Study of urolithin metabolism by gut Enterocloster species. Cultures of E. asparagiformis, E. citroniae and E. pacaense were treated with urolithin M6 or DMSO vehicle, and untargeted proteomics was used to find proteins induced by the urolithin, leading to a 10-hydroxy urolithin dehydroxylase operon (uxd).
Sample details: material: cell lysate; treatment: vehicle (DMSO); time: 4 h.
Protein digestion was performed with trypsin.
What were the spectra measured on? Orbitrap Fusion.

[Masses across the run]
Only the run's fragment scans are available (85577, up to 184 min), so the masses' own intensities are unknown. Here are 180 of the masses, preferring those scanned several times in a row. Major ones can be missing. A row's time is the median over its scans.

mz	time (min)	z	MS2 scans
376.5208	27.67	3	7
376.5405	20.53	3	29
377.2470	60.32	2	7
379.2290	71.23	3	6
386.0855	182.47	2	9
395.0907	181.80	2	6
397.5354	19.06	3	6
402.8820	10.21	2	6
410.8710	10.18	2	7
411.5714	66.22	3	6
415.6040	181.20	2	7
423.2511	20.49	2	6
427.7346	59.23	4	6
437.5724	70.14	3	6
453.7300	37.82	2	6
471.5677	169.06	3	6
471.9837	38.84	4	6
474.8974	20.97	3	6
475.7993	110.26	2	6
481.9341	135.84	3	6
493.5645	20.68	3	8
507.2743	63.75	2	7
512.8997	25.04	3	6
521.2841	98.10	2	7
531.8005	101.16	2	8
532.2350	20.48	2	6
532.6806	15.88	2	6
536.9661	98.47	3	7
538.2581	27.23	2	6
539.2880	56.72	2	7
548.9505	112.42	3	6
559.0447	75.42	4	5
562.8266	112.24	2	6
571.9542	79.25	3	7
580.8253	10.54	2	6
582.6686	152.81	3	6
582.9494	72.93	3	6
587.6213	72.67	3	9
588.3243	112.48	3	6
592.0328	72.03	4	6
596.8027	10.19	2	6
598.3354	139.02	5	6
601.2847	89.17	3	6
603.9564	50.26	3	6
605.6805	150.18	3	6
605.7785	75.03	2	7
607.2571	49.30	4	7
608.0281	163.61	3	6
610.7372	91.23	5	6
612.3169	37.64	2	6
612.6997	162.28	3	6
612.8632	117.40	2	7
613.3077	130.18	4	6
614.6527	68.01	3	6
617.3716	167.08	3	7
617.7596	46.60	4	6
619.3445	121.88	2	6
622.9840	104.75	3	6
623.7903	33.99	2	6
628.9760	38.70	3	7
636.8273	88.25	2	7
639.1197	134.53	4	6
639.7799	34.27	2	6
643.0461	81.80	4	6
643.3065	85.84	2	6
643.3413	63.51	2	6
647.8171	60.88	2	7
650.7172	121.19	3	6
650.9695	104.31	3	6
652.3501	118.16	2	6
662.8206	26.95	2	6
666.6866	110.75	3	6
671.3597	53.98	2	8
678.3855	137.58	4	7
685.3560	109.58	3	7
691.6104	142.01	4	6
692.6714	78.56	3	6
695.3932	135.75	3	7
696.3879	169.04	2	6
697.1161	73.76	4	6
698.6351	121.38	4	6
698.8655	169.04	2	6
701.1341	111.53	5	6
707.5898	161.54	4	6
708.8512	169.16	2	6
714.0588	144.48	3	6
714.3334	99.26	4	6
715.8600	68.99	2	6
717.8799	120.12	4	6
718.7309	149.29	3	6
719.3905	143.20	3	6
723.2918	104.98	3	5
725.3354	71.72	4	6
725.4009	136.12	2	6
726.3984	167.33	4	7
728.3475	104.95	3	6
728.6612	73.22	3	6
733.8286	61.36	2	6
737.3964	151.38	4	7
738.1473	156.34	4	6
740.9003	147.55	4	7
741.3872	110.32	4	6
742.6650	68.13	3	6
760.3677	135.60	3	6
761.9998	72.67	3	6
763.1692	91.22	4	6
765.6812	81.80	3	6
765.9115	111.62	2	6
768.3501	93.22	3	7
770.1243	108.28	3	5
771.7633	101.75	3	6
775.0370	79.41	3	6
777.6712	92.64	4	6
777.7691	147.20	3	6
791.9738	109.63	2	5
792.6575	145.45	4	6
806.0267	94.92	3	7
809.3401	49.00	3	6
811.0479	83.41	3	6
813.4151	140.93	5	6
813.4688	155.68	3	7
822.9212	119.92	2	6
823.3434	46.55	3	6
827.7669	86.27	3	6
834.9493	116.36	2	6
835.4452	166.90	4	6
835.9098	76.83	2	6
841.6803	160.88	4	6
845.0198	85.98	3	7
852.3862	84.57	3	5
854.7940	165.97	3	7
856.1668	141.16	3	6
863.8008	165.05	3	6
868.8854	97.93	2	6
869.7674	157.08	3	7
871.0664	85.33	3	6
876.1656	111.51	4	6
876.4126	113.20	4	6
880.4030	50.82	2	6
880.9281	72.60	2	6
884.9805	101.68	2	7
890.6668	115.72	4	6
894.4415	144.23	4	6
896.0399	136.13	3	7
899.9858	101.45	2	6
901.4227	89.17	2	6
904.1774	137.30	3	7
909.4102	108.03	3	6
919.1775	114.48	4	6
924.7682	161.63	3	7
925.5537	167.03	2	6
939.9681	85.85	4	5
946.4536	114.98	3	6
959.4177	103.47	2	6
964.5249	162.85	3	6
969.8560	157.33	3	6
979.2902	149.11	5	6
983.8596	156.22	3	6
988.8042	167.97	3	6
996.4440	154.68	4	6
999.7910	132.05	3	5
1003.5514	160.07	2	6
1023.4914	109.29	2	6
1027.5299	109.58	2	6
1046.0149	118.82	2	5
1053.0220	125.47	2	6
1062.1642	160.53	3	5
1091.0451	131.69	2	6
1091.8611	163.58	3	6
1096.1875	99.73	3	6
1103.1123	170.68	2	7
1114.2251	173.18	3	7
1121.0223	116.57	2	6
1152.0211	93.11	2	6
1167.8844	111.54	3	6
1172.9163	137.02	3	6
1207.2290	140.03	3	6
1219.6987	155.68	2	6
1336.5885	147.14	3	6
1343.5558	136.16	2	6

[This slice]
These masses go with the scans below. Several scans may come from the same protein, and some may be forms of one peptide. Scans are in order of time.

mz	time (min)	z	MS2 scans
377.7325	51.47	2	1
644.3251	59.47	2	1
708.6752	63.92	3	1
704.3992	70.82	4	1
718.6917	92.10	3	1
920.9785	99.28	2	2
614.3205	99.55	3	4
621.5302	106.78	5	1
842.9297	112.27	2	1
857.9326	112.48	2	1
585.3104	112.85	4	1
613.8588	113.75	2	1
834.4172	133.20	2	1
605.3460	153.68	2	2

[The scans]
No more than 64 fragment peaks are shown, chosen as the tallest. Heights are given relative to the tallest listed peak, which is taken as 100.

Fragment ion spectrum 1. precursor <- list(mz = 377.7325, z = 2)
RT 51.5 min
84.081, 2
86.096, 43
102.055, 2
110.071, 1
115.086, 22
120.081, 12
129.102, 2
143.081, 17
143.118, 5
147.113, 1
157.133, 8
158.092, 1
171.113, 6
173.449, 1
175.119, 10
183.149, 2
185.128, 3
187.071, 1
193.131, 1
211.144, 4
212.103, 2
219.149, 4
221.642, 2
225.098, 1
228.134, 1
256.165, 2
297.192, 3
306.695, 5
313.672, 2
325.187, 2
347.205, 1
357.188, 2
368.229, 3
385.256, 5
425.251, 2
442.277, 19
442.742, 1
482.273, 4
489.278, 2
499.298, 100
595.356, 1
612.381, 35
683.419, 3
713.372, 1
Interpreted peaks: 175.119 = y1, 385.256 = y3, 442.277 = y4, 221.642 = y4 2+, 499.298 = y5, 612.381 = y6, 306.695 = y6 2+, 683.419 = y7, 143.081 = b2, 256.165 = b3, 158.092 = y1-NH3, 368.229 = y3-NH3, 425.251 = y4-NH3, 482.273 = y5-NH3, 595.356 = y6-NH3, 115.086 = a2, 143.118 = int. LG-CO, 157.133 = int. AL-CO, 171.113 = int. LG, 183.149 = int. PI-CO, 185.128 = int. AL, 211.144 = int. PI, 212.103 = int. GGP, 228.134 = int. LGG, 325.187 = int. LGGP, 86.096 = immonium L/I
Call: AALGGPIR, 0.99
Source protein: Chaperone protein DnaJ (dnaJ, A0ABV1DDB1, Enterocloster hominis)

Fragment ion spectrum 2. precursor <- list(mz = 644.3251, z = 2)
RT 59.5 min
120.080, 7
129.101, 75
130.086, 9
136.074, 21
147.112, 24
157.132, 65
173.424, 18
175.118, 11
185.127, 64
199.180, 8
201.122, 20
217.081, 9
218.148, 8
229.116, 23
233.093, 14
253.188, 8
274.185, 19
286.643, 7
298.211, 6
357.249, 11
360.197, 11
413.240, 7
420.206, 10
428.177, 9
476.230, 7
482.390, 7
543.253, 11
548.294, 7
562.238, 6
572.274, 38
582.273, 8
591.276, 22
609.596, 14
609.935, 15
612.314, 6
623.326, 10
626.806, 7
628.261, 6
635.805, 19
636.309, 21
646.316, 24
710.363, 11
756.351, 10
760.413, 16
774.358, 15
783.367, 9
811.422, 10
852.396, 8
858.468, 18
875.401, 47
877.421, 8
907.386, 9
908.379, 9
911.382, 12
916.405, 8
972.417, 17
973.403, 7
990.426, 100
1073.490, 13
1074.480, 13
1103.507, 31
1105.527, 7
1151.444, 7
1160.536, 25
Interpreted peaks: 147.112 = y1, 218.148 = y2, 420.206 = y4, 774.358 = y7, 875.401 = y8, 990.426 = y9, 1103.507 = y10, 185.127 = b2, 298.211 = b3, 413.240 = b4, 129.101 = y1-H2O, 130.086 = y1-NH3, 201.122 = y2-NH3, 756.351 = y7-H2O, 972.417 = y9-H2O, 973.403 = y9-NH3, 543.253 = y10-H2O 2+, 157.132 = a2, 635.805 = parent-NH3 2+, 217.081 = int. DT, 229.116 = int. ID, 428.177 = int. PQSD, 636.309 = parent-NH3 2+ isotope
Call: ALIDTEPQSDAK, 0.99
Source protein: YheO-like protein (CLOSTASPAR_03225, C0D1T6, [Clostridium] asparagiforme)

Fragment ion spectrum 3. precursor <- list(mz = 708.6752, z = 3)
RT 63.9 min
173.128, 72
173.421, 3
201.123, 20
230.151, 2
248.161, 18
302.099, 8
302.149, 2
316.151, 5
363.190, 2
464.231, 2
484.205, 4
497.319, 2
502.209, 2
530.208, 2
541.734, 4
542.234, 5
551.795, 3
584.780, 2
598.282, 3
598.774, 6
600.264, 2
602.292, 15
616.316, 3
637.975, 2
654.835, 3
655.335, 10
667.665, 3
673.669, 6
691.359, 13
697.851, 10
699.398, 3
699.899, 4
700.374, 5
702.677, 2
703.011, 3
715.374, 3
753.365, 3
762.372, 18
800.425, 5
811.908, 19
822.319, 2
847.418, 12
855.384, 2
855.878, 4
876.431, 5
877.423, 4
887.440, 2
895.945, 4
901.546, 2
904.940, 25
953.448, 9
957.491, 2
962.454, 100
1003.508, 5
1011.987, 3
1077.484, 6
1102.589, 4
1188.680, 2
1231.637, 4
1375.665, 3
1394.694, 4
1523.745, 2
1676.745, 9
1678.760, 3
Interpreted peaks: 248.161 = y2, 363.190 = y3, 464.231 = y4, 847.418 = y8, 1003.508 = y9, 1102.589 = y10, 551.795 = y10 2+, 1231.637 = y11, 616.316 = y11 2+, 1394.694 = y12, 697.851 = y12 2+, 1523.745 = y13, 762.372 = y13 2+, 811.908 = y14 2+, 876.431 = y15 2+, 904.940 = y16 2+, 962.454 = y17 2+, 1011.987 = y18 2+, 201.123 = b2, 316.151 = b3, 502.209 = b5, 230.151 = y2-H2O, 753.365 = y13-H2O 2+, 895.945 = y16-H2O 2+, 953.448 = y17-H2O 2+, 484.205 = b5-H2O, 173.128 = a2, 702.677 = parent-H2O 3+, 703.011 = parent-NH3 3+, 302.099 = int. DGE, 600.264 = int. PGTQTD
Call: TVDGEVEYEVRPGTQTDTK, 0.99
Source protein: a variant or close relative of Chaperone protein DnaJ (dnaJ, A0ABV1DDB1, Enterocloster hominis)

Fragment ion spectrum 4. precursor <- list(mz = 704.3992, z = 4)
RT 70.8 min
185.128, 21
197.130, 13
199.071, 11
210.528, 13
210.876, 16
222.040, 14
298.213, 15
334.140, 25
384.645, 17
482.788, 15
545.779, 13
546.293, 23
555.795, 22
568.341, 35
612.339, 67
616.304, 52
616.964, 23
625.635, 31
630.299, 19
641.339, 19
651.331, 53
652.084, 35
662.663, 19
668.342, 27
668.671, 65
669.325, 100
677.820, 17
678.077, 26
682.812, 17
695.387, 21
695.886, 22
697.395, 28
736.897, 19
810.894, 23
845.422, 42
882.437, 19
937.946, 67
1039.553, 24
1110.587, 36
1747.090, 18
Interpreted peaks: -
Call: unassigned
A peptide near this m/z would explain some peaks: AIIAENVHIGSGVK (2+, m/z 704.40): 185.128 = b2, 298.213 = b3, 612.339 = b6, 697.395 = y7, 1039.553 = y10, 1110.587 = y11

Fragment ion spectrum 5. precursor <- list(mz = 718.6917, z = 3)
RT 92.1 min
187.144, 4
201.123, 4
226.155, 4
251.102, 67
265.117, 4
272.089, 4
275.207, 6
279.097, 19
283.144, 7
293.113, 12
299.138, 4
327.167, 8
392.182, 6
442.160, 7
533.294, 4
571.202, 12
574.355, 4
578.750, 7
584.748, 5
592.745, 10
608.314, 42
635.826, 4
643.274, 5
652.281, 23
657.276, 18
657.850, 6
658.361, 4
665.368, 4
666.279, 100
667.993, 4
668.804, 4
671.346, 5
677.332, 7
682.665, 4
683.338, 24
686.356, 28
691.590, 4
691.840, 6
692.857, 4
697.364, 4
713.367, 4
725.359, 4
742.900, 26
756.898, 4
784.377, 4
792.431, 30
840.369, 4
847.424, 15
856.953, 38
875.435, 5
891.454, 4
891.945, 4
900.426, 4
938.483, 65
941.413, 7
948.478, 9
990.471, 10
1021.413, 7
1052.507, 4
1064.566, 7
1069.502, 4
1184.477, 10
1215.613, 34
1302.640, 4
Interpreted peaks: 275.207 = y2, 574.355 = y5, 875.435 = y8, 990.471 = y9, 1215.613 = y11, 608.314 = y11 2+, 657.850 = y12 2+, 686.356 = y13 2+, 742.900 = y14 2+, 792.431 = y15 2+, 856.953 = y16 2+, 938.483 = y17 2+, 279.097 = b2, 442.160 = b3, 571.202 = b4, 840.369 = b7, 251.102 = a2, 226.155 = int. PK, 265.117 = int. YE-CO, 293.113 = int. YE, 392.182 = int. YEV
Call: DYYEVLGVPKDADDDALKK, 0.99
Source protein: Chaperone protein DnaJ (dnaJ, A0ABV1DDB1, Enterocloster hominis)

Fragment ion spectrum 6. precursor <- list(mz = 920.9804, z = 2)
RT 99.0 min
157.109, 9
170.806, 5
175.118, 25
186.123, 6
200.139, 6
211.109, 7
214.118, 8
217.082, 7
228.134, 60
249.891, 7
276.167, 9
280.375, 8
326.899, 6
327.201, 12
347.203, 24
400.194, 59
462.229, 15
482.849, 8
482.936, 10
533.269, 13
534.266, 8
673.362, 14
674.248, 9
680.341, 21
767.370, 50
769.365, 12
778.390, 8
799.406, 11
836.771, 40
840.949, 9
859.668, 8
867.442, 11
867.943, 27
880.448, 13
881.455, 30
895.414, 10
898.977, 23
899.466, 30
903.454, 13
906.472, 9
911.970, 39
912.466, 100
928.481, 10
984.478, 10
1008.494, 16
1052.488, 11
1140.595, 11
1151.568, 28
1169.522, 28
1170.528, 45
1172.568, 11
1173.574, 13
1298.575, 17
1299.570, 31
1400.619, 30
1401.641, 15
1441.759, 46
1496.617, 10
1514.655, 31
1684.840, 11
Interpreted peaks: 175.118 = y1, 1140.595 = y10, 1441.759 = y13, 1684.840 = y15, 400.194 = b3, 1052.488 = b9, 1151.568 = b10, 157.109 = y1-H2O, 673.362 = y6-NH3, 911.970 = parent-H2O 2+, 912.466 = parent-NH3 2+
Call: RQDTSIYSTVPISFAR, 0.90
Source protein: Chaperone protein DnaJ (dnaJ, A0ABV1DDB1, Enterocloster hominis)

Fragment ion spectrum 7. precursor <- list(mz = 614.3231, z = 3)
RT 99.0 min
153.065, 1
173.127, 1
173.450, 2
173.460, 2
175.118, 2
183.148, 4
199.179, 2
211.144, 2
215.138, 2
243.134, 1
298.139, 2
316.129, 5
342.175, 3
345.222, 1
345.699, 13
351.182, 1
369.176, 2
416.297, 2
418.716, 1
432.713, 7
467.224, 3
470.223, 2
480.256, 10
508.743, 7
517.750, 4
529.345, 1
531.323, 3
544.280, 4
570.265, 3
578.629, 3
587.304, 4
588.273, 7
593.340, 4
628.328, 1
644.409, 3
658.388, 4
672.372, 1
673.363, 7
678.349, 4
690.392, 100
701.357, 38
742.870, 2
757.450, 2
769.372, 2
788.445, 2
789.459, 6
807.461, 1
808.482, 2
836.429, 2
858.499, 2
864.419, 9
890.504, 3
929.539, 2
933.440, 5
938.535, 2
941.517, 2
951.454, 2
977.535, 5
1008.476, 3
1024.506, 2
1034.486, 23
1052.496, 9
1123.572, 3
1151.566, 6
The same neutral mass as scan 6, in a different charge state and at about the same time. Recurring here: scan 6's b9, b10 and y1.
Interpreted peaks: 175.118 = y1, 480.256 = y4, 593.340 = y5, 690.392 = y6, 345.699 = y6 2+, 789.459 = y7, 890.504 = y8, 977.535 = y9, 588.273 = b5, 701.357 = b6, 351.182 = b6 2+, 864.419 = b7, 432.713 = b7 2+, 951.454 = b8, 1052.496 = b9, 1151.566 = b10, 673.363 = y6-NH3, 1123.572 = y10-NH3, 570.265 = b5-H2O, 342.175 = b6-H2O 2+, 933.440 = b8-H2O, 467.224 = b8-H2O 2+, 1034.486 = b9-H2O, 517.750 = b9-H2O 2+, 836.429 = a7, 1024.506 = a9, 183.148 = int. PI-CO, 211.144 = int. PI
Call: RQDTSIYSTVPISFAR, 0.99
Source protein: Chaperone protein DnaJ (dnaJ, A0ABV1DDB1, Enterocloster hominis)

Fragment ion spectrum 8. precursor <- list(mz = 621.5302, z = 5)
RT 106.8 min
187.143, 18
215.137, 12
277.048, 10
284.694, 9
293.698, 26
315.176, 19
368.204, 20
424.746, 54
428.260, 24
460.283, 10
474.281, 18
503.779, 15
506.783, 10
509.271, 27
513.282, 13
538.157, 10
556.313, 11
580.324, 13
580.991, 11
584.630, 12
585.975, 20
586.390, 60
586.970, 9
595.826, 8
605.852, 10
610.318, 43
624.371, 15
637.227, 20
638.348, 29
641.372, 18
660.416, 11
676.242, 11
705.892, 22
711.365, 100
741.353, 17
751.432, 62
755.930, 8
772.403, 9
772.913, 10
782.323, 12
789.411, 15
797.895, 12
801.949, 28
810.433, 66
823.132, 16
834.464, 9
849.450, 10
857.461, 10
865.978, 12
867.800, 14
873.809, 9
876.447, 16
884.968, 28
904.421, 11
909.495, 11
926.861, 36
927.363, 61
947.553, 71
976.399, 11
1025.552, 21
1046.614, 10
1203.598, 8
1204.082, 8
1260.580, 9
Interpreted peaks: 660.416 = y5, 506.783 = y8 2+, 556.313 = y9 2+, 605.852 = y10 2+, 641.372 = y11 2+, 705.892 = y12 2+, 873.809 = y25 3+, 741.353 = b17 2+, 797.895 = b18 2+
Call: LAGGGEPGTGGGERGDLLVEAVVSQHPIFKR, 0.90
Source protein: Chaperone protein DnaJ (dnaJ, A0ABV1DDB1, Enterocloster hominis)

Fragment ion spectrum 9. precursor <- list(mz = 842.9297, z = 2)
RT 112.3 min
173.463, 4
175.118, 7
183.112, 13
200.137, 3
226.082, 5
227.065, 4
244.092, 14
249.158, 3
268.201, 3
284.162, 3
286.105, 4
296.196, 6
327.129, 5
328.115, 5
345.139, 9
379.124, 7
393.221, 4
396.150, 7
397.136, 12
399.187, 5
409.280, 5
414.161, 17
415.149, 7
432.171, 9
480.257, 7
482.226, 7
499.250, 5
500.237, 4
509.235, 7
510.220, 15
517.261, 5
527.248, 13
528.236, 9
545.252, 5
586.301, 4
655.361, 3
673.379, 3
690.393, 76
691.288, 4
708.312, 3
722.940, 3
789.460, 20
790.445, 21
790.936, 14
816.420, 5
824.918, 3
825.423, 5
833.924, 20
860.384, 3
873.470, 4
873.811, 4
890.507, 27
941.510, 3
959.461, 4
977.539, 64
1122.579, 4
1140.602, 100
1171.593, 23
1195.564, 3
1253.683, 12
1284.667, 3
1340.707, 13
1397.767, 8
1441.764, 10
Against scan 6, the neutral mass is about 156.10 Da lighter. Shared peaks include that scan's y1, y10 and y13. Shifted by that mass: scan 6's b3 to 244.092 (b2 here).
Interpreted peaks: 175.118 = y1, 393.221 = y3, 480.257 = y4, 690.393 = y6, 789.460 = y7, 890.507 = y8, 977.539 = y9, 1140.602 = y10, 1253.683 = y11, 1340.707 = y12, 1441.764 = y13, 244.092 = b2, 345.139 = b3, 432.171 = b4, 545.252 = b5, 708.312 = b6, 226.082 = b2-H2O, 227.065 = b2-NH3, 327.129 = b3-H2O, 328.115 = b3-NH3, 414.161 = b4-H2O, 415.149 = b4-NH3, 527.248 = b5-H2O, 691.288 = b6-NH3, 517.261 = a5, 833.924 = parent-H2O 2+
Call: QDTSIYSTVPISFAR, 0.99
Source protein: Chaperone protein DnaJ (dnaJ, A0ABV1DDB1, Enterocloster hominis)

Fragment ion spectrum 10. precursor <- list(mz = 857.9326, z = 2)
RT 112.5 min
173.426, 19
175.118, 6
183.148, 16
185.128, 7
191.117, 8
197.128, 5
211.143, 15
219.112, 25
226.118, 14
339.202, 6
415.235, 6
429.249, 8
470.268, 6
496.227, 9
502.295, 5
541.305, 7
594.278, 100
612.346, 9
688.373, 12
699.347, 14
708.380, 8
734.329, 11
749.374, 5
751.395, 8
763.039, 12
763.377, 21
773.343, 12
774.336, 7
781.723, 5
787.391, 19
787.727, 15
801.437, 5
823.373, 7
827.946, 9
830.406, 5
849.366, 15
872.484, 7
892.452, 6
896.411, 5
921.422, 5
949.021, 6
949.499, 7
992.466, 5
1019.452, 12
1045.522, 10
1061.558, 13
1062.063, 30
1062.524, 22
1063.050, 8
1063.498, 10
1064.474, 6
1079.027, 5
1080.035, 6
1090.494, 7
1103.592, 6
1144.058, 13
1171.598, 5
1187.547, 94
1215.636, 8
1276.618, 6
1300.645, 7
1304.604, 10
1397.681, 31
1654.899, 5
Interpreted peaks: 175.118 = y1, 734.329 = y6, 849.366 = y7, 1019.452 = y9, 1090.494 = y10, 1187.547 = y11, 594.278 = y11 2+, 1300.645 = y12, 1397.681 = y13, 699.347 = y13 2+, 219.112 = b2, 415.235 = b4, 191.117 = a2, 183.148 = int. PI-CO, 197.128 = int. VP, 211.143 = int. PI, 226.118 = int. PAG, 339.202 = int. IPAG
Call: FAVPIPAGIDNGQC[+58.0055]VR, 0.90
Source protein: a variant or close relative of Chaperone protein DnaJ (dnaJ, A0ABV1DDB1, Enterocloster hominis)

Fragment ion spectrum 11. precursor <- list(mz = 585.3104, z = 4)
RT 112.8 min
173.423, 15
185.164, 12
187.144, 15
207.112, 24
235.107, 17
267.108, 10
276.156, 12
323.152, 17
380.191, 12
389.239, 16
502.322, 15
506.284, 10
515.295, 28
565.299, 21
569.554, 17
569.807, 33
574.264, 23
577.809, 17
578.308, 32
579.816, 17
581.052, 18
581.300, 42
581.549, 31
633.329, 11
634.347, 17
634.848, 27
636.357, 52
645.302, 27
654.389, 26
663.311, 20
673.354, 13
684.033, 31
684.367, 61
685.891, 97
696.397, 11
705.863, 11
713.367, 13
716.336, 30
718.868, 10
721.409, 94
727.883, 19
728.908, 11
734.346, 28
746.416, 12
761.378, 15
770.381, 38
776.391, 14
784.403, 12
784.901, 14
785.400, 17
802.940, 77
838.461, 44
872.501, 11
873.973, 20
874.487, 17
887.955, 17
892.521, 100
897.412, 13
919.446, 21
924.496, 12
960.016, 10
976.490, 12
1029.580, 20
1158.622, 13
Interpreted peaks: 696.397 = y6, 892.521 = y8, 1029.580 = y9, 515.295 = y9 2+, 1158.622 = y10, 579.816 = y10 2+, 636.357 = y11 2+, 685.891 = y12 2+, 721.409 = y13 2+, 802.940 = y14 2+, 838.461 = y15 2+, 873.973 = y16 2+, 924.496 = y17 2+, 960.016 = y18 2+, 663.311 = b8, 734.346 = b9, 897.412 = b10, 506.284 = y9-H2O 2+, 574.264 = b7-H2O, 645.302 = b8-H2O, 716.336 = b9-H2O, 581.052 = parent-NH3 4+, 207.112 = int. SF-CO, 235.107 = int. SF, 267.108 = int. EH, 380.191 = int. LEH, 633.329 = int. PVAVEH, 581.300 = parent-NH3 4+ isotope, 581.549 = parent-NH3 4+ 2nd isotope
Call: AGGSFATAAYAVLEHPVAVEHIK, 0.99
Source protein: UPF0340 protein GPL26_25975 (GPL26_25975, A0AA41K9H2, Enterocloster citroniae)

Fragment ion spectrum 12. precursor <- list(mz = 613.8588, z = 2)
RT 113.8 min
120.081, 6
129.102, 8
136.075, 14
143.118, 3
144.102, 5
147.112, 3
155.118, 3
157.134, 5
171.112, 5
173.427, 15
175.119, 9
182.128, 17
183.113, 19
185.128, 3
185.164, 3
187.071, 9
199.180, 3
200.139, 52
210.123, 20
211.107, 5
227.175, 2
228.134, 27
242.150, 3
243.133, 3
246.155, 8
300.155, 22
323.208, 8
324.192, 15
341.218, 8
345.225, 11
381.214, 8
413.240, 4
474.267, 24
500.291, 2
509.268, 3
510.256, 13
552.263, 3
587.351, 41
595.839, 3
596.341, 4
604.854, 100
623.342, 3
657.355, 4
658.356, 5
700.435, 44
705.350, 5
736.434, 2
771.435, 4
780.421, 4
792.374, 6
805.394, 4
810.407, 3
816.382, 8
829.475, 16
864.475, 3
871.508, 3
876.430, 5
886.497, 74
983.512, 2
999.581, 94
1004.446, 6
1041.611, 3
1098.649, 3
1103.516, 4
Interpreted peaks: 175.119 = y1, 246.155 = y2, 345.225 = y3, 474.267 = y4, 587.351 = y5, 700.435 = y6, 829.475 = y7, 886.497 = y8, 999.581 = y9, 500.291 = y9 2+, 1098.649 = y10, 228.134 = b2, 341.218 = b3, 210.123 = b2-H2O, 211.107 = b2-NH3, 323.208 = b3-H2O, 324.192 = b3-NH3, 381.214 = b4-NH3, 509.268 = b5-H2O, 510.256 = b5-NH3, 623.342 = b6-NH3, 864.475 = b8-H2O, 200.139 = a2, 604.854 = parent-H2O 2+, 143.118 = int. LG-CO, 171.112 = int. LG, 187.071 = int. GE, 199.180 = int. LL-CO, 227.175 = int. LL, 243.133 = int. EL, 300.155 = int. LGE, 413.240 = int. LGEL
Call: QVLGELLEVAR, 0.99
Source protein: UPF0340 protein GPL26_25975 (GPL26_25975, A0AA41K9H2, Enterocloster citroniae)

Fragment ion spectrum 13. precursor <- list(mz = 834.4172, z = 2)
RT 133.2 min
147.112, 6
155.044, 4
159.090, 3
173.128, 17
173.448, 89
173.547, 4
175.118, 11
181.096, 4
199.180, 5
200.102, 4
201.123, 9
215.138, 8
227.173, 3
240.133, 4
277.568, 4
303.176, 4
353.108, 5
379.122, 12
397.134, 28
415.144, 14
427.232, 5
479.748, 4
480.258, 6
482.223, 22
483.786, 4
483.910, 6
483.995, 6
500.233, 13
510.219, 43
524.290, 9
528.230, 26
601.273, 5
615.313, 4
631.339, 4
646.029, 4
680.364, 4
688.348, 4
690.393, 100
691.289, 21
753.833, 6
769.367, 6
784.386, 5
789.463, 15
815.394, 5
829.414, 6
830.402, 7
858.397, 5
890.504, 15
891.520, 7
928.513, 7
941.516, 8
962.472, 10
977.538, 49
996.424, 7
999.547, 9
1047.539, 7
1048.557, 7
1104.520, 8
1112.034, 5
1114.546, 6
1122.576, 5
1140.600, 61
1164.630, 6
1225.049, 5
Relative to scan 9, the neutral mass is about 17.03 Da lighter. Shared peaks include scan 9's y1, y4, y6, y7, y8, y9 and y10. Moved by the same mass: scan 9's b4 to 415.144, b5 to 528.230, b6 to 691.289.
Interpreted peaks: 175.118 = y1, 480.258 = y4, 690.393 = y6, 789.463 = y7, 890.504 = y8, 977.538 = y9, 1140.600 = y10, 415.144 = b4, 528.230 = b5, 691.289 = b6, 1122.576 = y10-H2O, 397.134 = b4-H2O, 510.219 = b5-H2O, 500.233 = a5, 173.128 = int. SI-CO, 201.123 = int. SI
Call: (pyro)-QDTSIYSTVPISFAR, 0.99
Source protein: Chaperone protein DnaJ (dnaJ, A0ABV1DDB1, Enterocloster hominis)

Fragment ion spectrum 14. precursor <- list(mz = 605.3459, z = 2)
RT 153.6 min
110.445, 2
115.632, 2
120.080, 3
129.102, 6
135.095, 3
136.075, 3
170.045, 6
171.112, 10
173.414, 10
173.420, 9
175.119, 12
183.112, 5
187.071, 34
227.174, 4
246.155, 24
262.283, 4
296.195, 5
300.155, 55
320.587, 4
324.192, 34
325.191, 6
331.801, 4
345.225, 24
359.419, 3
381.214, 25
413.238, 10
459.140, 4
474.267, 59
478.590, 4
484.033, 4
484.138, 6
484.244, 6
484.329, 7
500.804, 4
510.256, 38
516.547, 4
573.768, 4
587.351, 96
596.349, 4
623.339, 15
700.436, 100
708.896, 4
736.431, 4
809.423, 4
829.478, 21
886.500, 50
Relative to scan 12, the neutral mass is about 17.03 Da lighter. Shared peaks include scan 12's y1, y2, y3, y4, y5, y6, y7 and y8. Moved by the same mass: scan 12's b3 to 324.192.
Interpreted peaks: 175.119 = y1, 246.155 = y2, 345.225 = y3, 474.267 = y4, 587.351 = y5, 700.436 = y6, 829.478 = y7, 886.500 = y8, 324.192 = b3, 381.214 = b4, 510.256 = b5, 623.339 = b6, 736.431 = b7, 183.112 = a2, 296.195 = a3, 171.112 = int. LG, 187.071 = int. GE, 227.174 = int. LL, 300.155 = int. LGE, 413.238 = int. LGEL
Call: (pyro)-QVLGELLEVAR, 0.99
Source protein: UPF0340 protein GPL26_25975 (GPL26_25975, A0AA41K9H2, Enterocloster citroniae)

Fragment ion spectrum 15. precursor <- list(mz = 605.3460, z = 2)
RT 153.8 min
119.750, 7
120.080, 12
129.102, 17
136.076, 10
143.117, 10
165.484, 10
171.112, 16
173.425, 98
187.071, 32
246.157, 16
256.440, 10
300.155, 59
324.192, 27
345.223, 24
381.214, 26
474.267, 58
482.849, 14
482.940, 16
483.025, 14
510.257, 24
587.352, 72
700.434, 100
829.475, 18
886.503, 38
Same precursor as scan 14 and at about the same time. Shared peaks include scan 14's b5, y2, y3, y4, y5, y6, y7 and y8.
Interpreted peaks: 246.157 = y2, 345.223 = y3, 474.267 = y4, 587.352 = y5, 700.434 = y6, 829.475 = y7, 886.503 = y8, 324.192 = b3, 381.214 = b4, 510.257 = b5, 143.117 = int. LG-CO, 171.112 = int. LG, 187.071 = int. GE, 300.155 = int. LGE
Call: (pyro)-QVLGELLEVAR, 0.99
Source protein: UPF0340 protein GPL26_25975 (GPL26_25975, A0AA41K9H2, Enterocloster citroniae)

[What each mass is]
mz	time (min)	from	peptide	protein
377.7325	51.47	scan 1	AALGGPIR	dnaJ
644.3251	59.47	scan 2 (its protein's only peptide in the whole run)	ALIDTEPQSDAK	YheO-like protein (C0D1T6) (rests on one peptide)
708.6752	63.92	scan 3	TVDGEVEYEVRPGTQTDTK	a variant or close relative of dnaJ
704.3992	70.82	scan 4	no label	-
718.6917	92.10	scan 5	DYYEVLGVPKDADDDALKK	dnaJ
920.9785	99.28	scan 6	RQDTSIYSTVPISFAR	dnaJ
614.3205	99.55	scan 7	RQDTSIYSTVPISFAR	dnaJ
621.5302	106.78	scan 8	LAGGGEPGTGGGERGDLLVEAVVSQHPIFKR	dnaJ
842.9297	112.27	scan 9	QDTSIYSTVPISFAR	dnaJ
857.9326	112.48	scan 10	FAVPIPAGIDNGQC[+58.0055]VR	a variant or close relative of dnaJ
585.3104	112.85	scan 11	AGGSFATAAYAVLEHPVAVEHIK	UPF0340 protein GPL26_25975 (A0AA41K9H2)
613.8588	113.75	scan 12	QVLGELLEVAR	UPF0340 protein GPL26_25975 (A0AA41K9H2)
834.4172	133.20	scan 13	(pyro)-QDTSIYSTVPISFAR	dnaJ
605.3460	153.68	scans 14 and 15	(pyro)-QVLGELLEVAR	UPF0340 protein GPL26_25975 (A0AA41K9H2)

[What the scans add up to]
- Scans 1, 3, 5, 6, 7, 8, 9, 10 and 13: 7 peptides of Chaperone protein DnaJ (dnaJ, A0ABV1DDB1, Enterocloster hominis) or of its close relatives.
- Scans 11, 12, 14 and 15: 2 peptides of UPF0340 protein GPL26_25975 (GPL26_25975, A0AA41K9H2, Enterocloster citroniae). These scans cover residues 21-31 and 114-136 of its 193 residues.